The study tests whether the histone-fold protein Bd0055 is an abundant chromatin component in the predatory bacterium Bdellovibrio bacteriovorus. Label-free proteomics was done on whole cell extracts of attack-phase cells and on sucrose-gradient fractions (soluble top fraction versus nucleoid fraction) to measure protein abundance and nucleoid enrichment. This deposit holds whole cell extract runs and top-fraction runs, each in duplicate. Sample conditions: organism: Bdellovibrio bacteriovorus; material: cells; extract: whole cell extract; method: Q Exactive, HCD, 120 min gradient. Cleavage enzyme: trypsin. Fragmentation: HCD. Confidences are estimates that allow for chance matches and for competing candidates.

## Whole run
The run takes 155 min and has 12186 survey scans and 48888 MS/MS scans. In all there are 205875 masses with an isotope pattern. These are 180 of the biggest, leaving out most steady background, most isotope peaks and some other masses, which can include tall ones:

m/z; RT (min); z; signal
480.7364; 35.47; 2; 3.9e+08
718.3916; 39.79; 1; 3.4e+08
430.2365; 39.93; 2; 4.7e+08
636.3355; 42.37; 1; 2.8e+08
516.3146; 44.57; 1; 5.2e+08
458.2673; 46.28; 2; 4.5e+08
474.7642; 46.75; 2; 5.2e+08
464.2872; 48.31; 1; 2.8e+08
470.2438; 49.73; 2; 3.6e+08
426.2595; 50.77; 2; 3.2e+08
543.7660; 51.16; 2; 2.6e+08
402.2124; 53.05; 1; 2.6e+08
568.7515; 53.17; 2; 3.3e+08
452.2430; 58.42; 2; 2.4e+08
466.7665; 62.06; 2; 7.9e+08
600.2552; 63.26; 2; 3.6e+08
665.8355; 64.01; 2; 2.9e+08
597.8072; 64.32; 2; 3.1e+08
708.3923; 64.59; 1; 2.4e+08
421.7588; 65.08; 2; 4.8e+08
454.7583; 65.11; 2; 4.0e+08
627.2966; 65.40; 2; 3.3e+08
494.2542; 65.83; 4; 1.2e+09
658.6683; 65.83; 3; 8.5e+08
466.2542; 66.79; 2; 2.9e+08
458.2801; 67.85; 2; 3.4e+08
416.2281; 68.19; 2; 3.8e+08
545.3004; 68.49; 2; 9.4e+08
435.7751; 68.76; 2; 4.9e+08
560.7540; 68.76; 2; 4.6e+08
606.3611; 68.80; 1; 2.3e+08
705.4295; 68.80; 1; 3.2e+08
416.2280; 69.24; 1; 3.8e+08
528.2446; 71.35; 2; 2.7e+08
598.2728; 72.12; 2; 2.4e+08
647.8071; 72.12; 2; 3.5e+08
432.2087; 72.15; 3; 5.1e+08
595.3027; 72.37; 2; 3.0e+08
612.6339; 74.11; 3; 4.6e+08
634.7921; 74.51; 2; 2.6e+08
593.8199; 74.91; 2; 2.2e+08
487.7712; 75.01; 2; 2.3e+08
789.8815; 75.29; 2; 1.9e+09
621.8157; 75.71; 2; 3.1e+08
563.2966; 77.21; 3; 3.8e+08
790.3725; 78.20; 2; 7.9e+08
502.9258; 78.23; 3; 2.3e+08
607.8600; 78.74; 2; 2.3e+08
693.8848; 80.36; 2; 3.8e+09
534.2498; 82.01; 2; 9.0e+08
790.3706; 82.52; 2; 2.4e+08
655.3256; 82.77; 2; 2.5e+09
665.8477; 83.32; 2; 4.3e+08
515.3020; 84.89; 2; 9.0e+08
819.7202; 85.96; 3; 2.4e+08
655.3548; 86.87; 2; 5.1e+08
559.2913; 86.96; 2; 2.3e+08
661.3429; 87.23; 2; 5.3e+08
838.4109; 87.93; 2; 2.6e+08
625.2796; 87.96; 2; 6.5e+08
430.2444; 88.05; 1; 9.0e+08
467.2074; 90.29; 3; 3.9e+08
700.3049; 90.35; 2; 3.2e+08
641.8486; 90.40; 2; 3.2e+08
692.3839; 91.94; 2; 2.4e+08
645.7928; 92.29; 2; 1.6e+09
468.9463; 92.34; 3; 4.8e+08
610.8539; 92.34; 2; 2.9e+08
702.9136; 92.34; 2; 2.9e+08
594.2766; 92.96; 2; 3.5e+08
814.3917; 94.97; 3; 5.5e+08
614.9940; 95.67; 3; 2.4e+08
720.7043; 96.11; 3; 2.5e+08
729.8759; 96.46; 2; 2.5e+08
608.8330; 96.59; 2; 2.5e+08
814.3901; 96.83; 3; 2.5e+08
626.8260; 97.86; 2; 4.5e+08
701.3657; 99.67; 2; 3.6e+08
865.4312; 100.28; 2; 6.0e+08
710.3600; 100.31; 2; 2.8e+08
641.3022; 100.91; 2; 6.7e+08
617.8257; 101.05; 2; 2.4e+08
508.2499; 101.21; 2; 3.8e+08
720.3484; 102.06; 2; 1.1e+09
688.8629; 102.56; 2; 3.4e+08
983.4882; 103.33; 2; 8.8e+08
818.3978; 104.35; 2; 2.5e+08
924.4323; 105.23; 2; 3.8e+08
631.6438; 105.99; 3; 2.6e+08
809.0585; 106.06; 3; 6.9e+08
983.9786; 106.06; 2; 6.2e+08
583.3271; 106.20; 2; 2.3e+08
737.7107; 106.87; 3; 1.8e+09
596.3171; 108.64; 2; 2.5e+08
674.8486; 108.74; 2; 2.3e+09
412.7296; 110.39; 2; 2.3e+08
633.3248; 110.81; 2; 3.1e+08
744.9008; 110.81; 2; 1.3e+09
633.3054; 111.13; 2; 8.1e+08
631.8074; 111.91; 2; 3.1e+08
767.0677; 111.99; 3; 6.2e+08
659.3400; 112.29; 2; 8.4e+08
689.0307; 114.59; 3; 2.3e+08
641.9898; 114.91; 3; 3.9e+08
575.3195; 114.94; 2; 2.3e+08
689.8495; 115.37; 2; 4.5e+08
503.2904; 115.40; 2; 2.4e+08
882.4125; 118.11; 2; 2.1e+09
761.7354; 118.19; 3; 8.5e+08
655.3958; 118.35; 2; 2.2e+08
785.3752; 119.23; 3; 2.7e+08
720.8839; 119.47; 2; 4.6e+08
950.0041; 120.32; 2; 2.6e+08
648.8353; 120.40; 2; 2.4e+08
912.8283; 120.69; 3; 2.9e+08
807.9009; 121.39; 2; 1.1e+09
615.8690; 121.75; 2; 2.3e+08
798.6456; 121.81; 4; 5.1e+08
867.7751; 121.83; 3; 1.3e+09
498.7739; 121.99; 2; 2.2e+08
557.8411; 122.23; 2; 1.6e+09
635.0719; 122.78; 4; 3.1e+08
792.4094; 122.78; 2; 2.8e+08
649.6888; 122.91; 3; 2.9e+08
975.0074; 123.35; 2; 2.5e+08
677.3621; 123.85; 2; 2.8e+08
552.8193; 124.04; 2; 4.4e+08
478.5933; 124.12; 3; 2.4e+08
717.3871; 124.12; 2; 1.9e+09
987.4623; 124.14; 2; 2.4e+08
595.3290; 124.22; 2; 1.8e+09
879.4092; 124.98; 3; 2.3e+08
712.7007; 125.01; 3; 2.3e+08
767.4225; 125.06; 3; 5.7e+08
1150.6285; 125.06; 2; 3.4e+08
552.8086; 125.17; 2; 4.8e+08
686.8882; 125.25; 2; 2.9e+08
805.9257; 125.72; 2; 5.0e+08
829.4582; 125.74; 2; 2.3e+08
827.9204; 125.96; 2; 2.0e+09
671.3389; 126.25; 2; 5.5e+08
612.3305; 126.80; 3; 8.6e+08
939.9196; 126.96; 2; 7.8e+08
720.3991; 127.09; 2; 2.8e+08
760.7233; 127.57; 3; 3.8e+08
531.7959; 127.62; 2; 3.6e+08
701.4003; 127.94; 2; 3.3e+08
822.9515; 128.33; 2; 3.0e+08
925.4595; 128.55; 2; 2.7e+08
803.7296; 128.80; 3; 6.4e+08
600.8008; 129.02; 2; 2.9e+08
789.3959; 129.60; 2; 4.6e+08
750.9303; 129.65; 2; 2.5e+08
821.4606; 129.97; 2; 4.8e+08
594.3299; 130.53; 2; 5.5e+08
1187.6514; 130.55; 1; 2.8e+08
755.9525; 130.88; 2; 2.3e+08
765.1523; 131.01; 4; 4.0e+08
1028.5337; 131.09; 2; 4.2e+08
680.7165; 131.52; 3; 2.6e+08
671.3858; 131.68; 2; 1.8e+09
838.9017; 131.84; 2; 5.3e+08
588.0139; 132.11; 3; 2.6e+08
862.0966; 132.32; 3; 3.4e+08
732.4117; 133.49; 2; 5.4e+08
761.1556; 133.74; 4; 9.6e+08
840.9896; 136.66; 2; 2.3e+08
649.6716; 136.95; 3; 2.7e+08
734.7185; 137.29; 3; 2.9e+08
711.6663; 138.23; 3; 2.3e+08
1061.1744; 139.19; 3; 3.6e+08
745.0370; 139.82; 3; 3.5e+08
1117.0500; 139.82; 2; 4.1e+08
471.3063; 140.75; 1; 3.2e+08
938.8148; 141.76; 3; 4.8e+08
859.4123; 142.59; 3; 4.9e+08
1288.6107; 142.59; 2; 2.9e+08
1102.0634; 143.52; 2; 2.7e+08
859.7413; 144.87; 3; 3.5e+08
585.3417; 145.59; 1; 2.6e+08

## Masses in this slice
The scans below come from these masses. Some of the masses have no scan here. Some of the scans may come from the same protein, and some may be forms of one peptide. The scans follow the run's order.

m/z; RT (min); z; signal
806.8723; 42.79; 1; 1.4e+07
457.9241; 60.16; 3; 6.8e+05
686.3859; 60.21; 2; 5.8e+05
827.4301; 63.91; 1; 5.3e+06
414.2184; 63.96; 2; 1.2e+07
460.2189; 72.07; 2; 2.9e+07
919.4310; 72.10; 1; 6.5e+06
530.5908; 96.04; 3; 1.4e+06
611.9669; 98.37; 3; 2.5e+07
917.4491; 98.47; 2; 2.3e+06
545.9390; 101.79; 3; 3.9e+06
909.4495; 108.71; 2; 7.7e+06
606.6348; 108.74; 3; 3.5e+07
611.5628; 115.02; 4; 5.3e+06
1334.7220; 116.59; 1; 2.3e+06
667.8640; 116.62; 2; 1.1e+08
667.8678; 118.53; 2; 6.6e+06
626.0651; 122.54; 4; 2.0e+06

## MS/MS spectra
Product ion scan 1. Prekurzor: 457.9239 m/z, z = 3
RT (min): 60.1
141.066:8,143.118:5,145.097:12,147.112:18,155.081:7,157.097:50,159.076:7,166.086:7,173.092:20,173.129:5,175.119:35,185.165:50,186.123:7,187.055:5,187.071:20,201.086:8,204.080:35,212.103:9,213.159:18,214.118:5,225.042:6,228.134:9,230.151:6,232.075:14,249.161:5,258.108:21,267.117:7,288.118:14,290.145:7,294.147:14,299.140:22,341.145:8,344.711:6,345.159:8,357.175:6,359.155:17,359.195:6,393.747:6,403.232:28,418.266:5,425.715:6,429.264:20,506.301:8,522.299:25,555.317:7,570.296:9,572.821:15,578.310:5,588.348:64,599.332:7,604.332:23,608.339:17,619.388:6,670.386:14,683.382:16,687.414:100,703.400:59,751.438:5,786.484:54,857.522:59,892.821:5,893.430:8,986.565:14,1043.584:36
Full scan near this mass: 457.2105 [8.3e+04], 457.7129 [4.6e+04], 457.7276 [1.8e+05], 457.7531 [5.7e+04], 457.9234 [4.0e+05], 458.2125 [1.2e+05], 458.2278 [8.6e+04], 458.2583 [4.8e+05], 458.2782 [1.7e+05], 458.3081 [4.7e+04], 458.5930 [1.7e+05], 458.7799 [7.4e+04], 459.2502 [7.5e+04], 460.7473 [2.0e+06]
Best match: GVATGEAVVK(+57.02)IDR
Estimated confidence: high
Assigned peaks: y1 at 175.119 | y2 at 290.145 | y3 at 403.232 | y4 at 588.348 | y5 at 687.414 | y6 at 786.484 | y6²⁺ at 393.747 | y7 at 857.522 | y7²⁺ at 429.264 | y8 at 986.565 | y9 at 1043.584 | y9²⁺ at 522.299 | y10²⁺ at 572.821 | y11²⁺ at 608.339 | b2 at 157.097 | b3 at 228.134 | b12²⁺ at 599.332 | y5-NH3 at 670.386 | int TG-H2O at 141.066 | int AT-CO at 145.097 | int AT-H2O at 155.081 | int TG at 159.076 | int AT at 173.092 | int GE at 187.071 | int EA at 201.086 | int GEA at 258.108 | int TGE at 288.118 | int GEAV at 357.175 | int ATGE at 359.155

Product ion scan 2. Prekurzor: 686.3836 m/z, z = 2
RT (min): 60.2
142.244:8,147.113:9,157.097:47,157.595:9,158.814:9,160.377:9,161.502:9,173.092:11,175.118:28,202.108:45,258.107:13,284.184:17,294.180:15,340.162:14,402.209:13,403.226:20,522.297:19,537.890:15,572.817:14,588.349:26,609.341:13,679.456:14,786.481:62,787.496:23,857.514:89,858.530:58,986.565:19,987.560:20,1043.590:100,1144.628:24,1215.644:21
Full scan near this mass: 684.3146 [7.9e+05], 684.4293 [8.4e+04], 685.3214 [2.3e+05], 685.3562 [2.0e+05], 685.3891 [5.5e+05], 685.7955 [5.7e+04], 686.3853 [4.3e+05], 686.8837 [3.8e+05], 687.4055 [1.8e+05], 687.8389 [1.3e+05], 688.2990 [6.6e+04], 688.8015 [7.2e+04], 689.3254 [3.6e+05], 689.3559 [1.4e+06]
The same neutral mass as scan 1, at another charge and at about the same time. The peaks in common include that scan's y3, y4, y6, y7, y8, y9, y9²⁺ and y10²⁺.
Best match: GVATGEAVVK(+57.02)IDR
Estimated confidence: moderate
Assigned peaks: y1 at 175.118 | y3 at 403.226 | y4 at 588.349 | y6 at 786.481 | y7 at 857.514 | y8 at 986.565 | y9 at 1043.590 | y9²⁺ at 522.297 | y10 at 1144.628 | y10²⁺ at 572.817 | b2 at 157.097 | int AT at 173.092 | int GEA at 258.107 | y8 iso1 at 987.560

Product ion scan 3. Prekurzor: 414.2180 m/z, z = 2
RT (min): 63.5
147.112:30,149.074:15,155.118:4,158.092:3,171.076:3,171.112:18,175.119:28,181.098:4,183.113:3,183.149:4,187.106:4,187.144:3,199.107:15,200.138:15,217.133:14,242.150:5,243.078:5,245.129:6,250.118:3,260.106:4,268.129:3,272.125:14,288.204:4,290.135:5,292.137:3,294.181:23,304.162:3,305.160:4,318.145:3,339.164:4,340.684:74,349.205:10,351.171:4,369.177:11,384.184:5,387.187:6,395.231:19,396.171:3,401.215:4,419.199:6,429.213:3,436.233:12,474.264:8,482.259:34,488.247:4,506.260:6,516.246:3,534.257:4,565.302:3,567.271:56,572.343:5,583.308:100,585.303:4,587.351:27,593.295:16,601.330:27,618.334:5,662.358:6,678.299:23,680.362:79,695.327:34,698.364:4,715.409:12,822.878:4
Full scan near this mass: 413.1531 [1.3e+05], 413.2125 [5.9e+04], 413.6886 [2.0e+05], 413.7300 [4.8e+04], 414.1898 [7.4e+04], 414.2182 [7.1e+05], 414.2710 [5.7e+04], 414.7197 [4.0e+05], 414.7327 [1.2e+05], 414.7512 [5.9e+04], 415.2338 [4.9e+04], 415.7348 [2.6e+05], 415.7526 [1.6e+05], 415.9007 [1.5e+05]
Best match: FPTSTFK
Estimated confidence: very high
Assigned peaks: y1 at 147.112 | y2 at 294.181 | y3 at 395.231 | y4 at 482.259 | y5 at 583.308 | y6 at 680.362 | y6²⁺ at 340.684 | b2 at 245.129 | b5 at 534.257 | y5-H2O at 565.302 | b5-H2O at 516.246 | a2 at 217.133 | a5 at 506.260 | int PT-CO at 171.112 | int PT-H2O at 181.098 | int PT at 199.107 | int TST-H2O at 272.125 | int TST at 290.135 | int PTST at 387.187

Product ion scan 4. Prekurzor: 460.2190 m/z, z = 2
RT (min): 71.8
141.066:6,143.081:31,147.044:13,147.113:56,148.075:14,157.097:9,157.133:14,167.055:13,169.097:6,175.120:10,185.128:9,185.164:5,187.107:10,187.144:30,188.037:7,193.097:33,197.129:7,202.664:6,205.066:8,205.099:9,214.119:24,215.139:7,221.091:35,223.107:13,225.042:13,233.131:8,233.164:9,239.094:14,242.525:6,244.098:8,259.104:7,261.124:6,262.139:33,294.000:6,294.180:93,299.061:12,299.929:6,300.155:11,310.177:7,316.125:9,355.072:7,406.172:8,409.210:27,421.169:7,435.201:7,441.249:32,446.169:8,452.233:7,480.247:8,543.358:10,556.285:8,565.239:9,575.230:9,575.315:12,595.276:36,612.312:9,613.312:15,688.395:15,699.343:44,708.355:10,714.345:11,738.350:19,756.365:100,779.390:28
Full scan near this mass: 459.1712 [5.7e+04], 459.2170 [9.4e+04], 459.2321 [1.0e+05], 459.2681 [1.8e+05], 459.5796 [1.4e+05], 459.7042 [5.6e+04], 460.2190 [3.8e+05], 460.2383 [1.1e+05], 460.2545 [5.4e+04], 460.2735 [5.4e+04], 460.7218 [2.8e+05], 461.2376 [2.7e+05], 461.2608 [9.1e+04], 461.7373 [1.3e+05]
Best match: YGSGNFFK
Estimated confidence: very high
Assigned peaks: y1 at 147.113 | y2 at 294.180 | y3 at 441.249 | y5 at 612.312 | y6 at 699.343 | y7 at 756.365 | b2 at 221.091 | y7-H2O at 738.350 | a2 at 193.097 | int SGN at 259.104 | int GSGN at 316.125 | int SGNF at 406.172

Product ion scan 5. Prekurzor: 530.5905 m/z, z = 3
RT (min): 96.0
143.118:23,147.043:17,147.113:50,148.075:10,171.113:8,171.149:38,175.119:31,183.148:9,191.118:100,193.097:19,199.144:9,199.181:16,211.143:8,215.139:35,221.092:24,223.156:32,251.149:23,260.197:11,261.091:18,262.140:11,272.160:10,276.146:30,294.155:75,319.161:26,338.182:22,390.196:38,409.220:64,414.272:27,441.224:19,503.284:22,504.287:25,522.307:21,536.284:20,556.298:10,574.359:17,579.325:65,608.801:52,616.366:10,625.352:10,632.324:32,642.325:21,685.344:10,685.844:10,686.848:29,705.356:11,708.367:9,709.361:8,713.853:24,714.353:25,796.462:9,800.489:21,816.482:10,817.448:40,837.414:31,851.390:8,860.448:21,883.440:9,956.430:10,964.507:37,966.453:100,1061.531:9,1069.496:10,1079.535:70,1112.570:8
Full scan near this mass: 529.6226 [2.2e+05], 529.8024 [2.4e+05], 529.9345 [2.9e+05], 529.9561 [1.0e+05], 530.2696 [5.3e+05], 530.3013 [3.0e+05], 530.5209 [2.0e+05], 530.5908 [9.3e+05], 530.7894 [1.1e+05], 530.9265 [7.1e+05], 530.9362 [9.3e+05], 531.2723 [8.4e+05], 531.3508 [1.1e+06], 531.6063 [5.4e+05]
Relative to scan 4, this peptide measures about 670.33 Da heavier. The peaks in common include scan 4's b2 and y1. Moved by the same mass: scan 4's y2 to 964.507 (y8 here).
Best match: YGSGNFFK(+57.02)ELAGDK
Estimated confidence: high
Assigned peaks: y1 at 147.113 | y2 at 262.140 | y3 at 319.161 | y4 at 390.196 | y5 at 503.284 | y6 at 632.324 | y7 at 817.448 | y7²⁺ at 409.220 | y8 at 964.507 | y9²⁺ at 556.298 | y12²⁺ at 685.344 | y13²⁺ at 713.853 | b2 at 221.092 | a2 at 193.097 | y12²⁺ iso1 at 685.844 | y13²⁺ iso1 at 714.353

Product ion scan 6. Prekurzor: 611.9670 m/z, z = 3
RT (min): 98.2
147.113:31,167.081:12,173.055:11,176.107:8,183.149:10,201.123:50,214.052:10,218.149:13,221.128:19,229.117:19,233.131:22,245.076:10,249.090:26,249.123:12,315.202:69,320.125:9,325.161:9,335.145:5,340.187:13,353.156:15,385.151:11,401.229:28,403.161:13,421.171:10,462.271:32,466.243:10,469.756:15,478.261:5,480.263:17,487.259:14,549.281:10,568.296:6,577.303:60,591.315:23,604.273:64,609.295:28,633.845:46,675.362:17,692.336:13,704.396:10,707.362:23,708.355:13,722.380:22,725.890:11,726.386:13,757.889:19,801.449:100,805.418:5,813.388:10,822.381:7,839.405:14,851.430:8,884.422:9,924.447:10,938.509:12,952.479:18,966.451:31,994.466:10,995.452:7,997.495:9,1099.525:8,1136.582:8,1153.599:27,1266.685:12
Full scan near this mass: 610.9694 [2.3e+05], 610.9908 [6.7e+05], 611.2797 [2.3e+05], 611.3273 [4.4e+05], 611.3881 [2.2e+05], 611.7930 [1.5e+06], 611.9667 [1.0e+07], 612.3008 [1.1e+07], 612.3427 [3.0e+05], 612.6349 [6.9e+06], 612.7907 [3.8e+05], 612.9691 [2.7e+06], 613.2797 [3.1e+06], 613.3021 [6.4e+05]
Best match: GDFTM(+15.99)IGGTHPIEFPAK
Estimated confidence: very high
Assigned peaks: y1 at 147.113 | y2 at 218.149 | y3 at 315.202 | y4 at 462.271 | y5 at 591.315 | y6 at 704.396 | y7 at 801.449 | y7²⁺ at 401.229 | y8 at 938.509 | y8²⁺ at 469.756 | y11 at 1153.599 | y11²⁺ at 577.303 | y12 at 1266.685 | y12²⁺ at 633.845 | y13²⁺ at 707.362 | y14²⁺ at 757.889 | b2 at 173.055 | b3 at 320.125 | b4 at 421.171 | y2-NH3 at 201.123 | y11-NH3 at 1136.582 | y11-H2O²⁺ at 568.296 | y13-CH4SO²⁺ at 675.362 | y14-CH4SO²⁺ at 725.890 | b4-H2O at 403.161 | int FT-CO at 221.128 | int TM(+15.99) at 249.090 | int FT at 249.123 | int PIE at 340.187 | int GGTH at 353.156 | y14-CH4SO²⁺ iso1 at 726.386

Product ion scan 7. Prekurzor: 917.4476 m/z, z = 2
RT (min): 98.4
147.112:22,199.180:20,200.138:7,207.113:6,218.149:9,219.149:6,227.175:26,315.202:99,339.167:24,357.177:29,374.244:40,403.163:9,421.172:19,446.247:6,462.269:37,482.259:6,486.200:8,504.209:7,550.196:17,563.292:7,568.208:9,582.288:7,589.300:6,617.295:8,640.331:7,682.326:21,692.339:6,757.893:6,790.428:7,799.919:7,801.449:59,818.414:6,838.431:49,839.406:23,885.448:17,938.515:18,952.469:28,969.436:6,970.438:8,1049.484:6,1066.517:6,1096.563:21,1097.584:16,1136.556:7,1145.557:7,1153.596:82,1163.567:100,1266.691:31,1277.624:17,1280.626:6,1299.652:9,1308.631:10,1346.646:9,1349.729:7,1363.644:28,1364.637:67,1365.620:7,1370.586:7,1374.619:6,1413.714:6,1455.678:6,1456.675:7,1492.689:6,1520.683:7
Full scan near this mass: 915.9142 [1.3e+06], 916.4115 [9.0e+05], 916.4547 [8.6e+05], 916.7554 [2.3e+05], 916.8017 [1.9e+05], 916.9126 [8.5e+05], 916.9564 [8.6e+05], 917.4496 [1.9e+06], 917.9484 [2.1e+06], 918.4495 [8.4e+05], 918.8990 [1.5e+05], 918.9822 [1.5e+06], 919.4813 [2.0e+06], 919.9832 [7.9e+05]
Same neutral mass as scan 6, at another charge and at about the same time. Recurring here: that scan's y2, y3, y4, y7, y8, y11, y12 and y14²⁺.
Best match: GDFTM(+15.99)IGGTHPIEFPAK
Estimated confidence: very high
Assigned peaks: y1 at 147.112 | y2 at 218.149 | y3 at 315.202 | y4 at 462.269 | y7 at 801.449 | y8 at 938.515 | y10 at 1096.563 | y11 at 1153.596 | y12 at 1266.691 | y13 at 1413.714 | y14²⁺ at 757.893 | b4 at 421.172 | b5 at 568.208 | y2-H2O at 200.138 | y11-NH3 at 1136.556 | b4-H2O at 403.163 | b5-CH4SO at 504.209 | b5-H2O at 550.196 | b6-CH4SO at 617.295 | b10-CH4SO at 969.436 | b14-CH4SO at 1455.678 | precursor-CH4SO²⁺ at 885.448 | b14-CH4SO iso1 at 1456.675

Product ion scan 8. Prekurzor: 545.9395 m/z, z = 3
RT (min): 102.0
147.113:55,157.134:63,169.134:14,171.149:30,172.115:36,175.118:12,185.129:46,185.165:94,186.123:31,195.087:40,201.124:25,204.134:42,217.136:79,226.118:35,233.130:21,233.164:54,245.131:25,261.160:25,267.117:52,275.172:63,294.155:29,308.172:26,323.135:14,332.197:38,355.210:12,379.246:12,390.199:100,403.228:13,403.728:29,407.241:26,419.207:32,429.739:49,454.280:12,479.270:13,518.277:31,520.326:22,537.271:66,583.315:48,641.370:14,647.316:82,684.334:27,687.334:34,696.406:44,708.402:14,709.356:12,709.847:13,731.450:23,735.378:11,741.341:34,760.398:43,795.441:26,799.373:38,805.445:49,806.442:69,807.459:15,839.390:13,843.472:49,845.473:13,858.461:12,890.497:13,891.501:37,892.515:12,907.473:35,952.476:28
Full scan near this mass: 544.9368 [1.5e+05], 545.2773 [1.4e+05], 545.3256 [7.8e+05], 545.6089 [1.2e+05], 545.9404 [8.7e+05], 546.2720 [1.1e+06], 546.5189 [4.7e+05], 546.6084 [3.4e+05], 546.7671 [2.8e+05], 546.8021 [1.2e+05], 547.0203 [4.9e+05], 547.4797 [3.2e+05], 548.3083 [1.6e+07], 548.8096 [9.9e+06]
Best match: LVGHLSTEDFFN(+0.98)AGK
Estimated confidence: very high
Assigned peaks: y1 at 147.113 | y2 at 204.134 | y3 at 275.172 | y4 at 390.199 | y5 at 537.271 | y6 at 684.334 | y7 at 799.373 | b4 at 407.241 | b5 at 520.326 | b7 at 708.402 | b9 at 952.476 | y2-H2O at 186.123 | a2 at 185.165 | a4 at 379.246 | int VGH at 294.155 | int GHL at 308.172

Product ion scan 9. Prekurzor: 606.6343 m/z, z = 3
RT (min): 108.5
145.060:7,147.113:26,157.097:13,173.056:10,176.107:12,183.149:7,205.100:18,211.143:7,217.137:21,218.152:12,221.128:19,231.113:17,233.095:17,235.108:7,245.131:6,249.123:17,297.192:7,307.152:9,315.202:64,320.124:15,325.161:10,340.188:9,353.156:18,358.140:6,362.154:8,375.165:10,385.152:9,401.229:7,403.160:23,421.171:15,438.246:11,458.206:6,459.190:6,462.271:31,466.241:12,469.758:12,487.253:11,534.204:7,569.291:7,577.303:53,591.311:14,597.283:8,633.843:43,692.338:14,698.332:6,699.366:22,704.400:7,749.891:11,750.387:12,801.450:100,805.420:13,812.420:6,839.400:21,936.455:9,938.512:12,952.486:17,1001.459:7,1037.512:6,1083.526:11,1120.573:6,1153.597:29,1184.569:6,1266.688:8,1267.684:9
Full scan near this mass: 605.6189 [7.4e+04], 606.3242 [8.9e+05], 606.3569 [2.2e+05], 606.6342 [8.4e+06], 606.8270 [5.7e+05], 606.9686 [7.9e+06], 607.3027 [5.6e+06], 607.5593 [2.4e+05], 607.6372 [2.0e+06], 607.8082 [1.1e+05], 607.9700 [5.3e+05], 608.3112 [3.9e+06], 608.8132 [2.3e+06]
Against scan 6, the neutral mass is about 16.00 Da lighter. Recurring here: scan 6's y7, y7²⁺, y8, y8²⁺, y11, y11²⁺, y12 and y12²⁺. Moved by the same mass, divided by the ion's charge: that scan's y13²⁺ to 699.366, y14²⁺ to 749.891.
Best match: GDFTMIGGTHPIEFPAK
Estimated confidence: very high
Assigned peaks: y1 at 147.113 | y2 at 218.152 | y3 at 315.202 | y4 at 462.271 | y5 at 591.311 | y6 at 704.400 | y7 at 801.450 | y7²⁺ at 401.229 | y8 at 938.512 | y8²⁺ at 469.758 | y11 at 1153.597 | y11²⁺ at 577.303 | y12 at 1266.688 | y12²⁺ at 633.843 | y13²⁺ at 699.366 | y14²⁺ at 749.891 | b2 at 173.056 | b3 at 320.124 | b4 at 421.171 | y3-H2O at 297.192 | b4-H2O at 403.160 | b5-H2O at 534.204 | a2 at 145.060 | int PI-CO at 183.149 | int TM-CO at 205.100 | int PI at 211.143 | int MI-CO at 217.137 | int FT-CO at 221.128 | int FT-H2O at 231.113 | int TM at 233.095 | int MI at 245.131 | int FT at 249.123 | int PIE at 340.188 | int GGTH at 353.156 | int PIEF at 487.253 | y14²⁺ iso1 at 750.387 | y12 iso1 at 1267.684

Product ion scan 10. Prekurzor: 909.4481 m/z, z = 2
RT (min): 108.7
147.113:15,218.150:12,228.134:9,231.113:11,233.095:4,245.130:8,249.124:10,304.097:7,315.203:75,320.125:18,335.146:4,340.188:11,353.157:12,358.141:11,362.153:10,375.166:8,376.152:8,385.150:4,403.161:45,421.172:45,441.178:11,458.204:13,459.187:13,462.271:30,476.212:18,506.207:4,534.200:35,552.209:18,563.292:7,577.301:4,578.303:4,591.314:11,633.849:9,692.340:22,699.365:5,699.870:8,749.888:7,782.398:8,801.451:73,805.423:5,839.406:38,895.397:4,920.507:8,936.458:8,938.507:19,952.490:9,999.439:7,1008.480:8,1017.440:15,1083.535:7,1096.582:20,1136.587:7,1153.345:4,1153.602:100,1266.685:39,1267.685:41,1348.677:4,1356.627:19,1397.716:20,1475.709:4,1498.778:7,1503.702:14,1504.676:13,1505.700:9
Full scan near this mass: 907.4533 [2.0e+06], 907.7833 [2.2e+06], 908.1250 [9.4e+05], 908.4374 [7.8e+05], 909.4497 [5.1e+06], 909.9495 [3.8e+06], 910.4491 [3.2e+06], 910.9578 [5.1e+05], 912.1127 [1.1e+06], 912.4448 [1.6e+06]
The same neutral mass as scan 9, in a different charge state and at about the same time. Shared peaks include that scan's y7, y8, y11, y11²⁺, y12, y12²⁺, y13²⁺ and y14²⁺.
Best match: GDFTMIGGTHPIEFPAK
Estimated confidence: very high
Assigned peaks: y1 at 147.113 | y2 at 218.150 | y3 at 315.203 | y4 at 462.271 | y5 at 591.314 | y7 at 801.451 | y8 at 938.507 | y10 at 1096.582 | y11 at 1153.602 | y11²⁺ at 577.301 | y12 at 1266.685 | y12²⁺ at 633.849 | y13 at 1397.716 | y13²⁺ at 699.365 | y14 at 1498.778 | y14²⁺ at 749.888 | b3 at 320.125 | b4 at 421.172 | b5 at 552.209 | b10 at 1017.440 | b13 at 1356.627 | b14 at 1503.702 | y8-H2O at 920.507 | y11-NH3 at 1136.587 | b4-H2O at 403.161 | b5-H2O at 534.200 | b10-H2O at 999.439 | a14 at 1475.709 | int IGG at 228.134 | int FT-H2O at 231.113 | int TM at 233.095 | int MI at 245.130 | int FT at 249.124 | int PIE at 340.188 | int GGTH at 353.157 | y13²⁺ iso1 at 699.870 | y12 iso1 at 1267.685

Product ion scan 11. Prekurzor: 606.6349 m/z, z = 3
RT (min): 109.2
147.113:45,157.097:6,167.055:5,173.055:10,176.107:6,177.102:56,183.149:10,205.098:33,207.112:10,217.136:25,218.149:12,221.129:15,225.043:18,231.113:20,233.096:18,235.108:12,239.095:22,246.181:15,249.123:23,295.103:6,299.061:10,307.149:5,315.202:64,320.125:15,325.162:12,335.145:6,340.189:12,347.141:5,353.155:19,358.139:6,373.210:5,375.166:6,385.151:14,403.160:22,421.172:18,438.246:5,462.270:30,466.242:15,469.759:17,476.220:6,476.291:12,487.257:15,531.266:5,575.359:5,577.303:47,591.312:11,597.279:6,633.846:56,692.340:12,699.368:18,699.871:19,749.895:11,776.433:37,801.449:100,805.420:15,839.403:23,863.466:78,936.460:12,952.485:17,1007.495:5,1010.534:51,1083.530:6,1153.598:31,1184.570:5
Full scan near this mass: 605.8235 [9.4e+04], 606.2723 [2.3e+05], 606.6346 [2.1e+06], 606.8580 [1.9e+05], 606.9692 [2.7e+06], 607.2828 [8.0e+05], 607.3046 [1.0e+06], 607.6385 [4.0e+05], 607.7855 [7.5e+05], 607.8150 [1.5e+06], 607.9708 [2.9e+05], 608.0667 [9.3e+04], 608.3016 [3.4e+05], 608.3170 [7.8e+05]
Same neutral mass as scan 10, at another charge. Shared peaks include scan 10's y4, y5, y7, y11, y11²⁺, y12²⁺, y13²⁺ and y14²⁺.
Best match: GDFTMIGGTHPIEFPAK
Estimated confidence: very high
Assigned peaks: y1 at 147.113 | y2 at 218.149 | y3 at 315.202 | y4 at 462.270 | y5 at 591.312 | y7 at 801.449 | y8²⁺ at 469.759 | y11 at 1153.598 | y11²⁺ at 577.303 | y12²⁺ at 633.846 | y13²⁺ at 699.368 | y14²⁺ at 749.895 | b2 at 173.055 | b3 at 320.125 | b4 at 421.172 | b4-H2O at 403.160 | int TM-CO at 205.098 | int FT-CO at 221.129 | int FT-H2O at 231.113 | int TM at 233.096 | int FT at 249.123 | int PIE at 340.189 | int GGTH at 353.155 | int PIEF at 487.257 | y13²⁺ iso1 at 699.871

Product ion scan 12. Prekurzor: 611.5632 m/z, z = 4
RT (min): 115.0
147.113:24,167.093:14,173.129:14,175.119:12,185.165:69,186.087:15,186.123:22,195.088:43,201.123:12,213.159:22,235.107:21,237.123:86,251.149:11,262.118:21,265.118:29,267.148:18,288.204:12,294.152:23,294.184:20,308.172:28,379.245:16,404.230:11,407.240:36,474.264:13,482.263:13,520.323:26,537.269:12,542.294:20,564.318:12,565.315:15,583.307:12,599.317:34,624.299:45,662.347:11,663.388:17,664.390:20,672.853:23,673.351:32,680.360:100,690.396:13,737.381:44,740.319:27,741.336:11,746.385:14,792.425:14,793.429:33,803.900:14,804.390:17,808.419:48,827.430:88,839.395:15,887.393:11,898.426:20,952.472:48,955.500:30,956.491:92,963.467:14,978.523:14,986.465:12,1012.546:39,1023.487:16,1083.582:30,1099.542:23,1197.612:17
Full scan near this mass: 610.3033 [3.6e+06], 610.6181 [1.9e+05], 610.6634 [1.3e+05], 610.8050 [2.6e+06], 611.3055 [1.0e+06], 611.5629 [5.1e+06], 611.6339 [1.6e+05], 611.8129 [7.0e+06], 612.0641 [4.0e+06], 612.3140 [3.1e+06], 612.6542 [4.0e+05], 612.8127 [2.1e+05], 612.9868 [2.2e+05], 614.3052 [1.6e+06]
Relative to scan 3, the neutral mass is about 1615.80 Da heavier. The peaks in common include scan 3's y1, y2, y4, y5 and y6.
Best match: LVGHLSTEDFFNAGKFPTSTFK
Estimated confidence: very high
Assigned peaks: y1 at 147.113 | y2 at 294.184 | y4 at 482.263 | y5 at 583.307 | y6 at 680.360 | y7 at 827.430 | y9 at 1012.546 | y10 at 1083.582 | y10²⁺ at 542.294 | y11²⁺ at 599.317 | y12²⁺ at 672.853 | y13²⁺ at 746.385 | y14²⁺ at 803.900 | b2 at 213.159 | b4 at 407.240 | b5 at 520.323 | b9 at 952.472 | b10 at 1099.542 | y6-H2O at 662.347 | y13-H2O²⁺ at 737.381 | b7-H2O at 690.396 | a2 at 185.165 | a4 at 379.245 | int GH-CO at 167.093 | int LS-CO at 173.129 | int NA at 186.087 | int GK at 186.123 | int GH at 195.088 | int LS at 201.123 | int HL at 251.149 | int FN at 262.118 | int GHL at 308.172 | int AGKF at 404.230 | y12²⁺ iso1 at 673.351

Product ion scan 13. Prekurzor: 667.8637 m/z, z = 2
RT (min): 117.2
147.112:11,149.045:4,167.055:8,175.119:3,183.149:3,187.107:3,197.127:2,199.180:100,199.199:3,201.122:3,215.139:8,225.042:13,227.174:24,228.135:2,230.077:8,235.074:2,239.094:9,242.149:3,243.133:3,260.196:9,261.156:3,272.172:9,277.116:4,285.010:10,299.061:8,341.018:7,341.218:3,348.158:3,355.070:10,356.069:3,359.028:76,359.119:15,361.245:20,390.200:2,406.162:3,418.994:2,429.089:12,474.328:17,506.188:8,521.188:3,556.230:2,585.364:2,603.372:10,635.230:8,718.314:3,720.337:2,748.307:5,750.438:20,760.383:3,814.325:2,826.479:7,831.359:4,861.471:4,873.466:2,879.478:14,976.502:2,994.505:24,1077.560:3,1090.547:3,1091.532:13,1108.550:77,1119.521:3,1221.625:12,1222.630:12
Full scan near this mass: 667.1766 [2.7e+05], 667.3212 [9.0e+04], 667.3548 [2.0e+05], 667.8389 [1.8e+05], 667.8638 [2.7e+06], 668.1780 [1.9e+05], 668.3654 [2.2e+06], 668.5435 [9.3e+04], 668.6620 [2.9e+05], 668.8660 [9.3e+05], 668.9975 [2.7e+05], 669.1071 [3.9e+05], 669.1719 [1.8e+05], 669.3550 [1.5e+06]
Best match: IINDEFELTLK
Estimated confidence: very high
Assigned peaks: y1 at 147.112 | y2 at 260.196 | y3 at 361.245 | y4 at 474.328 | y5 at 603.372 | y6 at 750.438 | y7 at 879.478 | y8 at 994.505 | y9 at 1108.550 | y10 at 1221.625 | b2 at 227.174 | b3 at 341.218 | y5-H2O at 585.364 | y7-H2O at 861.471 | y8-H2O at 976.502 | y9-H2O at 1090.547 | y9-NH3 at 1091.532 | a2 at 199.180 | int LT-H2O at 197.127 | int LT at 215.139 | int IN at 228.135 | int ND at 230.077 | int EL at 243.133 | int EF at 277.116 | int NDE at 359.119 | int FEL at 390.200 | int EFE at 406.162 | int NDEF at 506.188 | int DEFE at 521.188 | y10 iso1 at 1222.630

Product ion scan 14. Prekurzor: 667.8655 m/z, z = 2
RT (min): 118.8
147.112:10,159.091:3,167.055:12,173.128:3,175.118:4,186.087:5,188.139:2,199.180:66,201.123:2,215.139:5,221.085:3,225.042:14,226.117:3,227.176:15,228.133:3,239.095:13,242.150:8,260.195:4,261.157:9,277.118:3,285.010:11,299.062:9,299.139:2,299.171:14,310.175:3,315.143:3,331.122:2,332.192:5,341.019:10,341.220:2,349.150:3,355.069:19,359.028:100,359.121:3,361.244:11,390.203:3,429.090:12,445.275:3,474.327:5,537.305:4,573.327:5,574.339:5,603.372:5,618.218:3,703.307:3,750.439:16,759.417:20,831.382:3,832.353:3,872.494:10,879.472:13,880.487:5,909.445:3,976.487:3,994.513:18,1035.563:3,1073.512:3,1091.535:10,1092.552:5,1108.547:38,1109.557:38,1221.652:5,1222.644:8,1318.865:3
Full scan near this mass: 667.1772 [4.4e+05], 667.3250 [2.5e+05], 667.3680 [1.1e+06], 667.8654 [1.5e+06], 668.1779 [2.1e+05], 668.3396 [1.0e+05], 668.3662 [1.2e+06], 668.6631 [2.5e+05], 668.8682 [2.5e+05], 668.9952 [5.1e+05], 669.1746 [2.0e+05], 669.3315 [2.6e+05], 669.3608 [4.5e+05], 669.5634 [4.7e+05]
The same precursor as scan 13, but 2 min later. Shared peaks include scan 13's y3, y4, y5, y6, y7, y8, y9 and y10.
Best match: IINDEFELTLK
Estimated confidence: very high
Assigned peaks: y1 at 147.112 | y2 at 260.195 | y3 at 361.244 | y4 at 474.327 | y5 at 603.372 | y6 at 750.439 | y7 at 879.472 | y8 at 994.513 | y9 at 1108.547 | y10 at 1221.652 | b2 at 227.176 | b3 at 341.220 | y8-H2O at 976.487 | y9-NH3 at 1091.535 | a2 at 199.180 | int NDE at 359.121 | int FEL at 390.203 | y9 iso1 at 1109.557

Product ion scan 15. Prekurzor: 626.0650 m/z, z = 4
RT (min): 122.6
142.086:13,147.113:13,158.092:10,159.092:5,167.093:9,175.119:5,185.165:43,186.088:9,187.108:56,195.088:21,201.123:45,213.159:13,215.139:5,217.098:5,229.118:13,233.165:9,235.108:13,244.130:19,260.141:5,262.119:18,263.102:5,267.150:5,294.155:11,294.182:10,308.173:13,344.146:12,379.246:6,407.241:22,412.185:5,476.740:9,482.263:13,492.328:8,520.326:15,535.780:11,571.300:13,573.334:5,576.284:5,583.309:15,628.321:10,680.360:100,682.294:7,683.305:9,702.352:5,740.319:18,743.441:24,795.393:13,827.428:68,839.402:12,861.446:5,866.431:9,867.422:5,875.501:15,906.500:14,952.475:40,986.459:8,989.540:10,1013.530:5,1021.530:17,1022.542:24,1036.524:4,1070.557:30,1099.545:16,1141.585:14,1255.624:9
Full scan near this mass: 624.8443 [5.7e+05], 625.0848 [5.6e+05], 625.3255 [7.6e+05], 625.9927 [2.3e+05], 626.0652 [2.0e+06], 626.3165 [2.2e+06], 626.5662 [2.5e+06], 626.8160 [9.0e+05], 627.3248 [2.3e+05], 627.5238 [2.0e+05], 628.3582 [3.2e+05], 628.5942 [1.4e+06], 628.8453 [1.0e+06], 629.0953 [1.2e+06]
Compared with scan 12, the neutral mass is about 58.01 Da heavier. Recurring here: scan 12's b9, b10, y1, y2, y4, y5, y6 and y7. Moved by the same mass, divided by the ion's charge: that scan's y9 to 1070.557, y10 to 1141.585, y10²⁺ to 571.300, y11²⁺ to 628.321.
Best match: LVGHLSTEDFFNAGK(+58.01)FPTSTFK
Estimated confidence: moderate
Assigned peaks: y1 at 147.113 | y2 at 294.182 | y4 at 482.263 | y5 at 583.309 | y6 at 680.360 | y7 at 827.428 | y8 at 1013.530 | y9 at 1070.557 | y9²⁺ at 535.780 | y10 at 1141.585 | y10²⁺ at 571.300 | y11 at 1255.624 | y11²⁺ at 628.321 | b2 at 213.159 | b4 at 407.241 | b5 at 520.326 | b9 at 952.475 | b9²⁺ at 476.740 | b10 at 1099.545 | a2 at 185.165 | a4 at 379.246 | a5 at 492.328 | int NA-CO at 158.092 | int GH-CO at 167.093 | int NA at 186.088 | int GH at 195.088 | int LS at 201.123 | int DF-CO at 235.108 | int GK(+58.01) at 244.130 | int FN at 262.119 | int DF at 263.102 | int VGH at 294.155 | int GHL at 308.173

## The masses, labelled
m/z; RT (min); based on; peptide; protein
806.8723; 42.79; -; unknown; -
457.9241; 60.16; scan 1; GVATGEAVVK(+57.02)IDR; YCE I like family protein (Q6MLK7)
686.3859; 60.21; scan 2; GVATGEAVVK(+57.02)IDR (uncertain); YCE I like family protein (Q6MLK7), if the peptide is right
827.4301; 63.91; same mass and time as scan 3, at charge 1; FPTSTFK; YCE I like family protein (Q6MLK7)
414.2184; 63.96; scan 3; FPTSTFK; YCE I like family protein (Q6MLK7)
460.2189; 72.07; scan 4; YGSGNFFK; YCE I like family protein (Q6MLK7)
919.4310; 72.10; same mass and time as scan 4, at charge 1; YGSGNFFK; YCE I like family protein (Q6MLK7)
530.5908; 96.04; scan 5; YGSGNFFK(+57.02)ELAGDK; YCE I like family protein (Q6MLK7)
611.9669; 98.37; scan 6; GDFTM(+15.99)IGGTHPIEFPAK; YCE I like family protein (Q6MLK7)
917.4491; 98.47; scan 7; GDFTM(+15.99)IGGTHPIEFPAK; YCE I like family protein (Q6MLK7)
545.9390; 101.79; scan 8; LVGHLSTEDFFN(+0.98)AGK; YCE I like family protein (Q6MLK7)
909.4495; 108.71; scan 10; GDFTMIGGTHPIEFPAK; YCE I like family protein (Q6MLK7)
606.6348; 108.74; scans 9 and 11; GDFTMIGGTHPIEFPAK; YCE I like family protein (Q6MLK7)
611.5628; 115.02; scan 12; LVGHLSTEDFFNAGKFPTSTFK; YCE I like family protein (Q6MLK7)
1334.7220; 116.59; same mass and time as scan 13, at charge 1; IINDEFELTLK; YCE I like family protein (Q6MLK7)
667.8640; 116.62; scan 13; IINDEFELTLK; YCE I like family protein (Q6MLK7)
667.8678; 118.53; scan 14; IINDEFELTLK; YCE I like family protein (Q6MLK7)
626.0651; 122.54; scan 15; LVGHLSTEDFFNAGK(+58.01)FPTSTFK (uncertain); YCE I like family protein (Q6MLK7), if the peptide is right

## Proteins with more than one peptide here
- Scans 1, 3, 4, 5, 6, 7, 8, 9, 10, 11, 12, 13 and 14: 8 peptides of YCE I like family protein (Bd2001, Q6MLK7). These scans cover residues 88-109, 126-142, 148-160 and 167-191 of its 196 residues. Scans 2 and 15 may belong here too.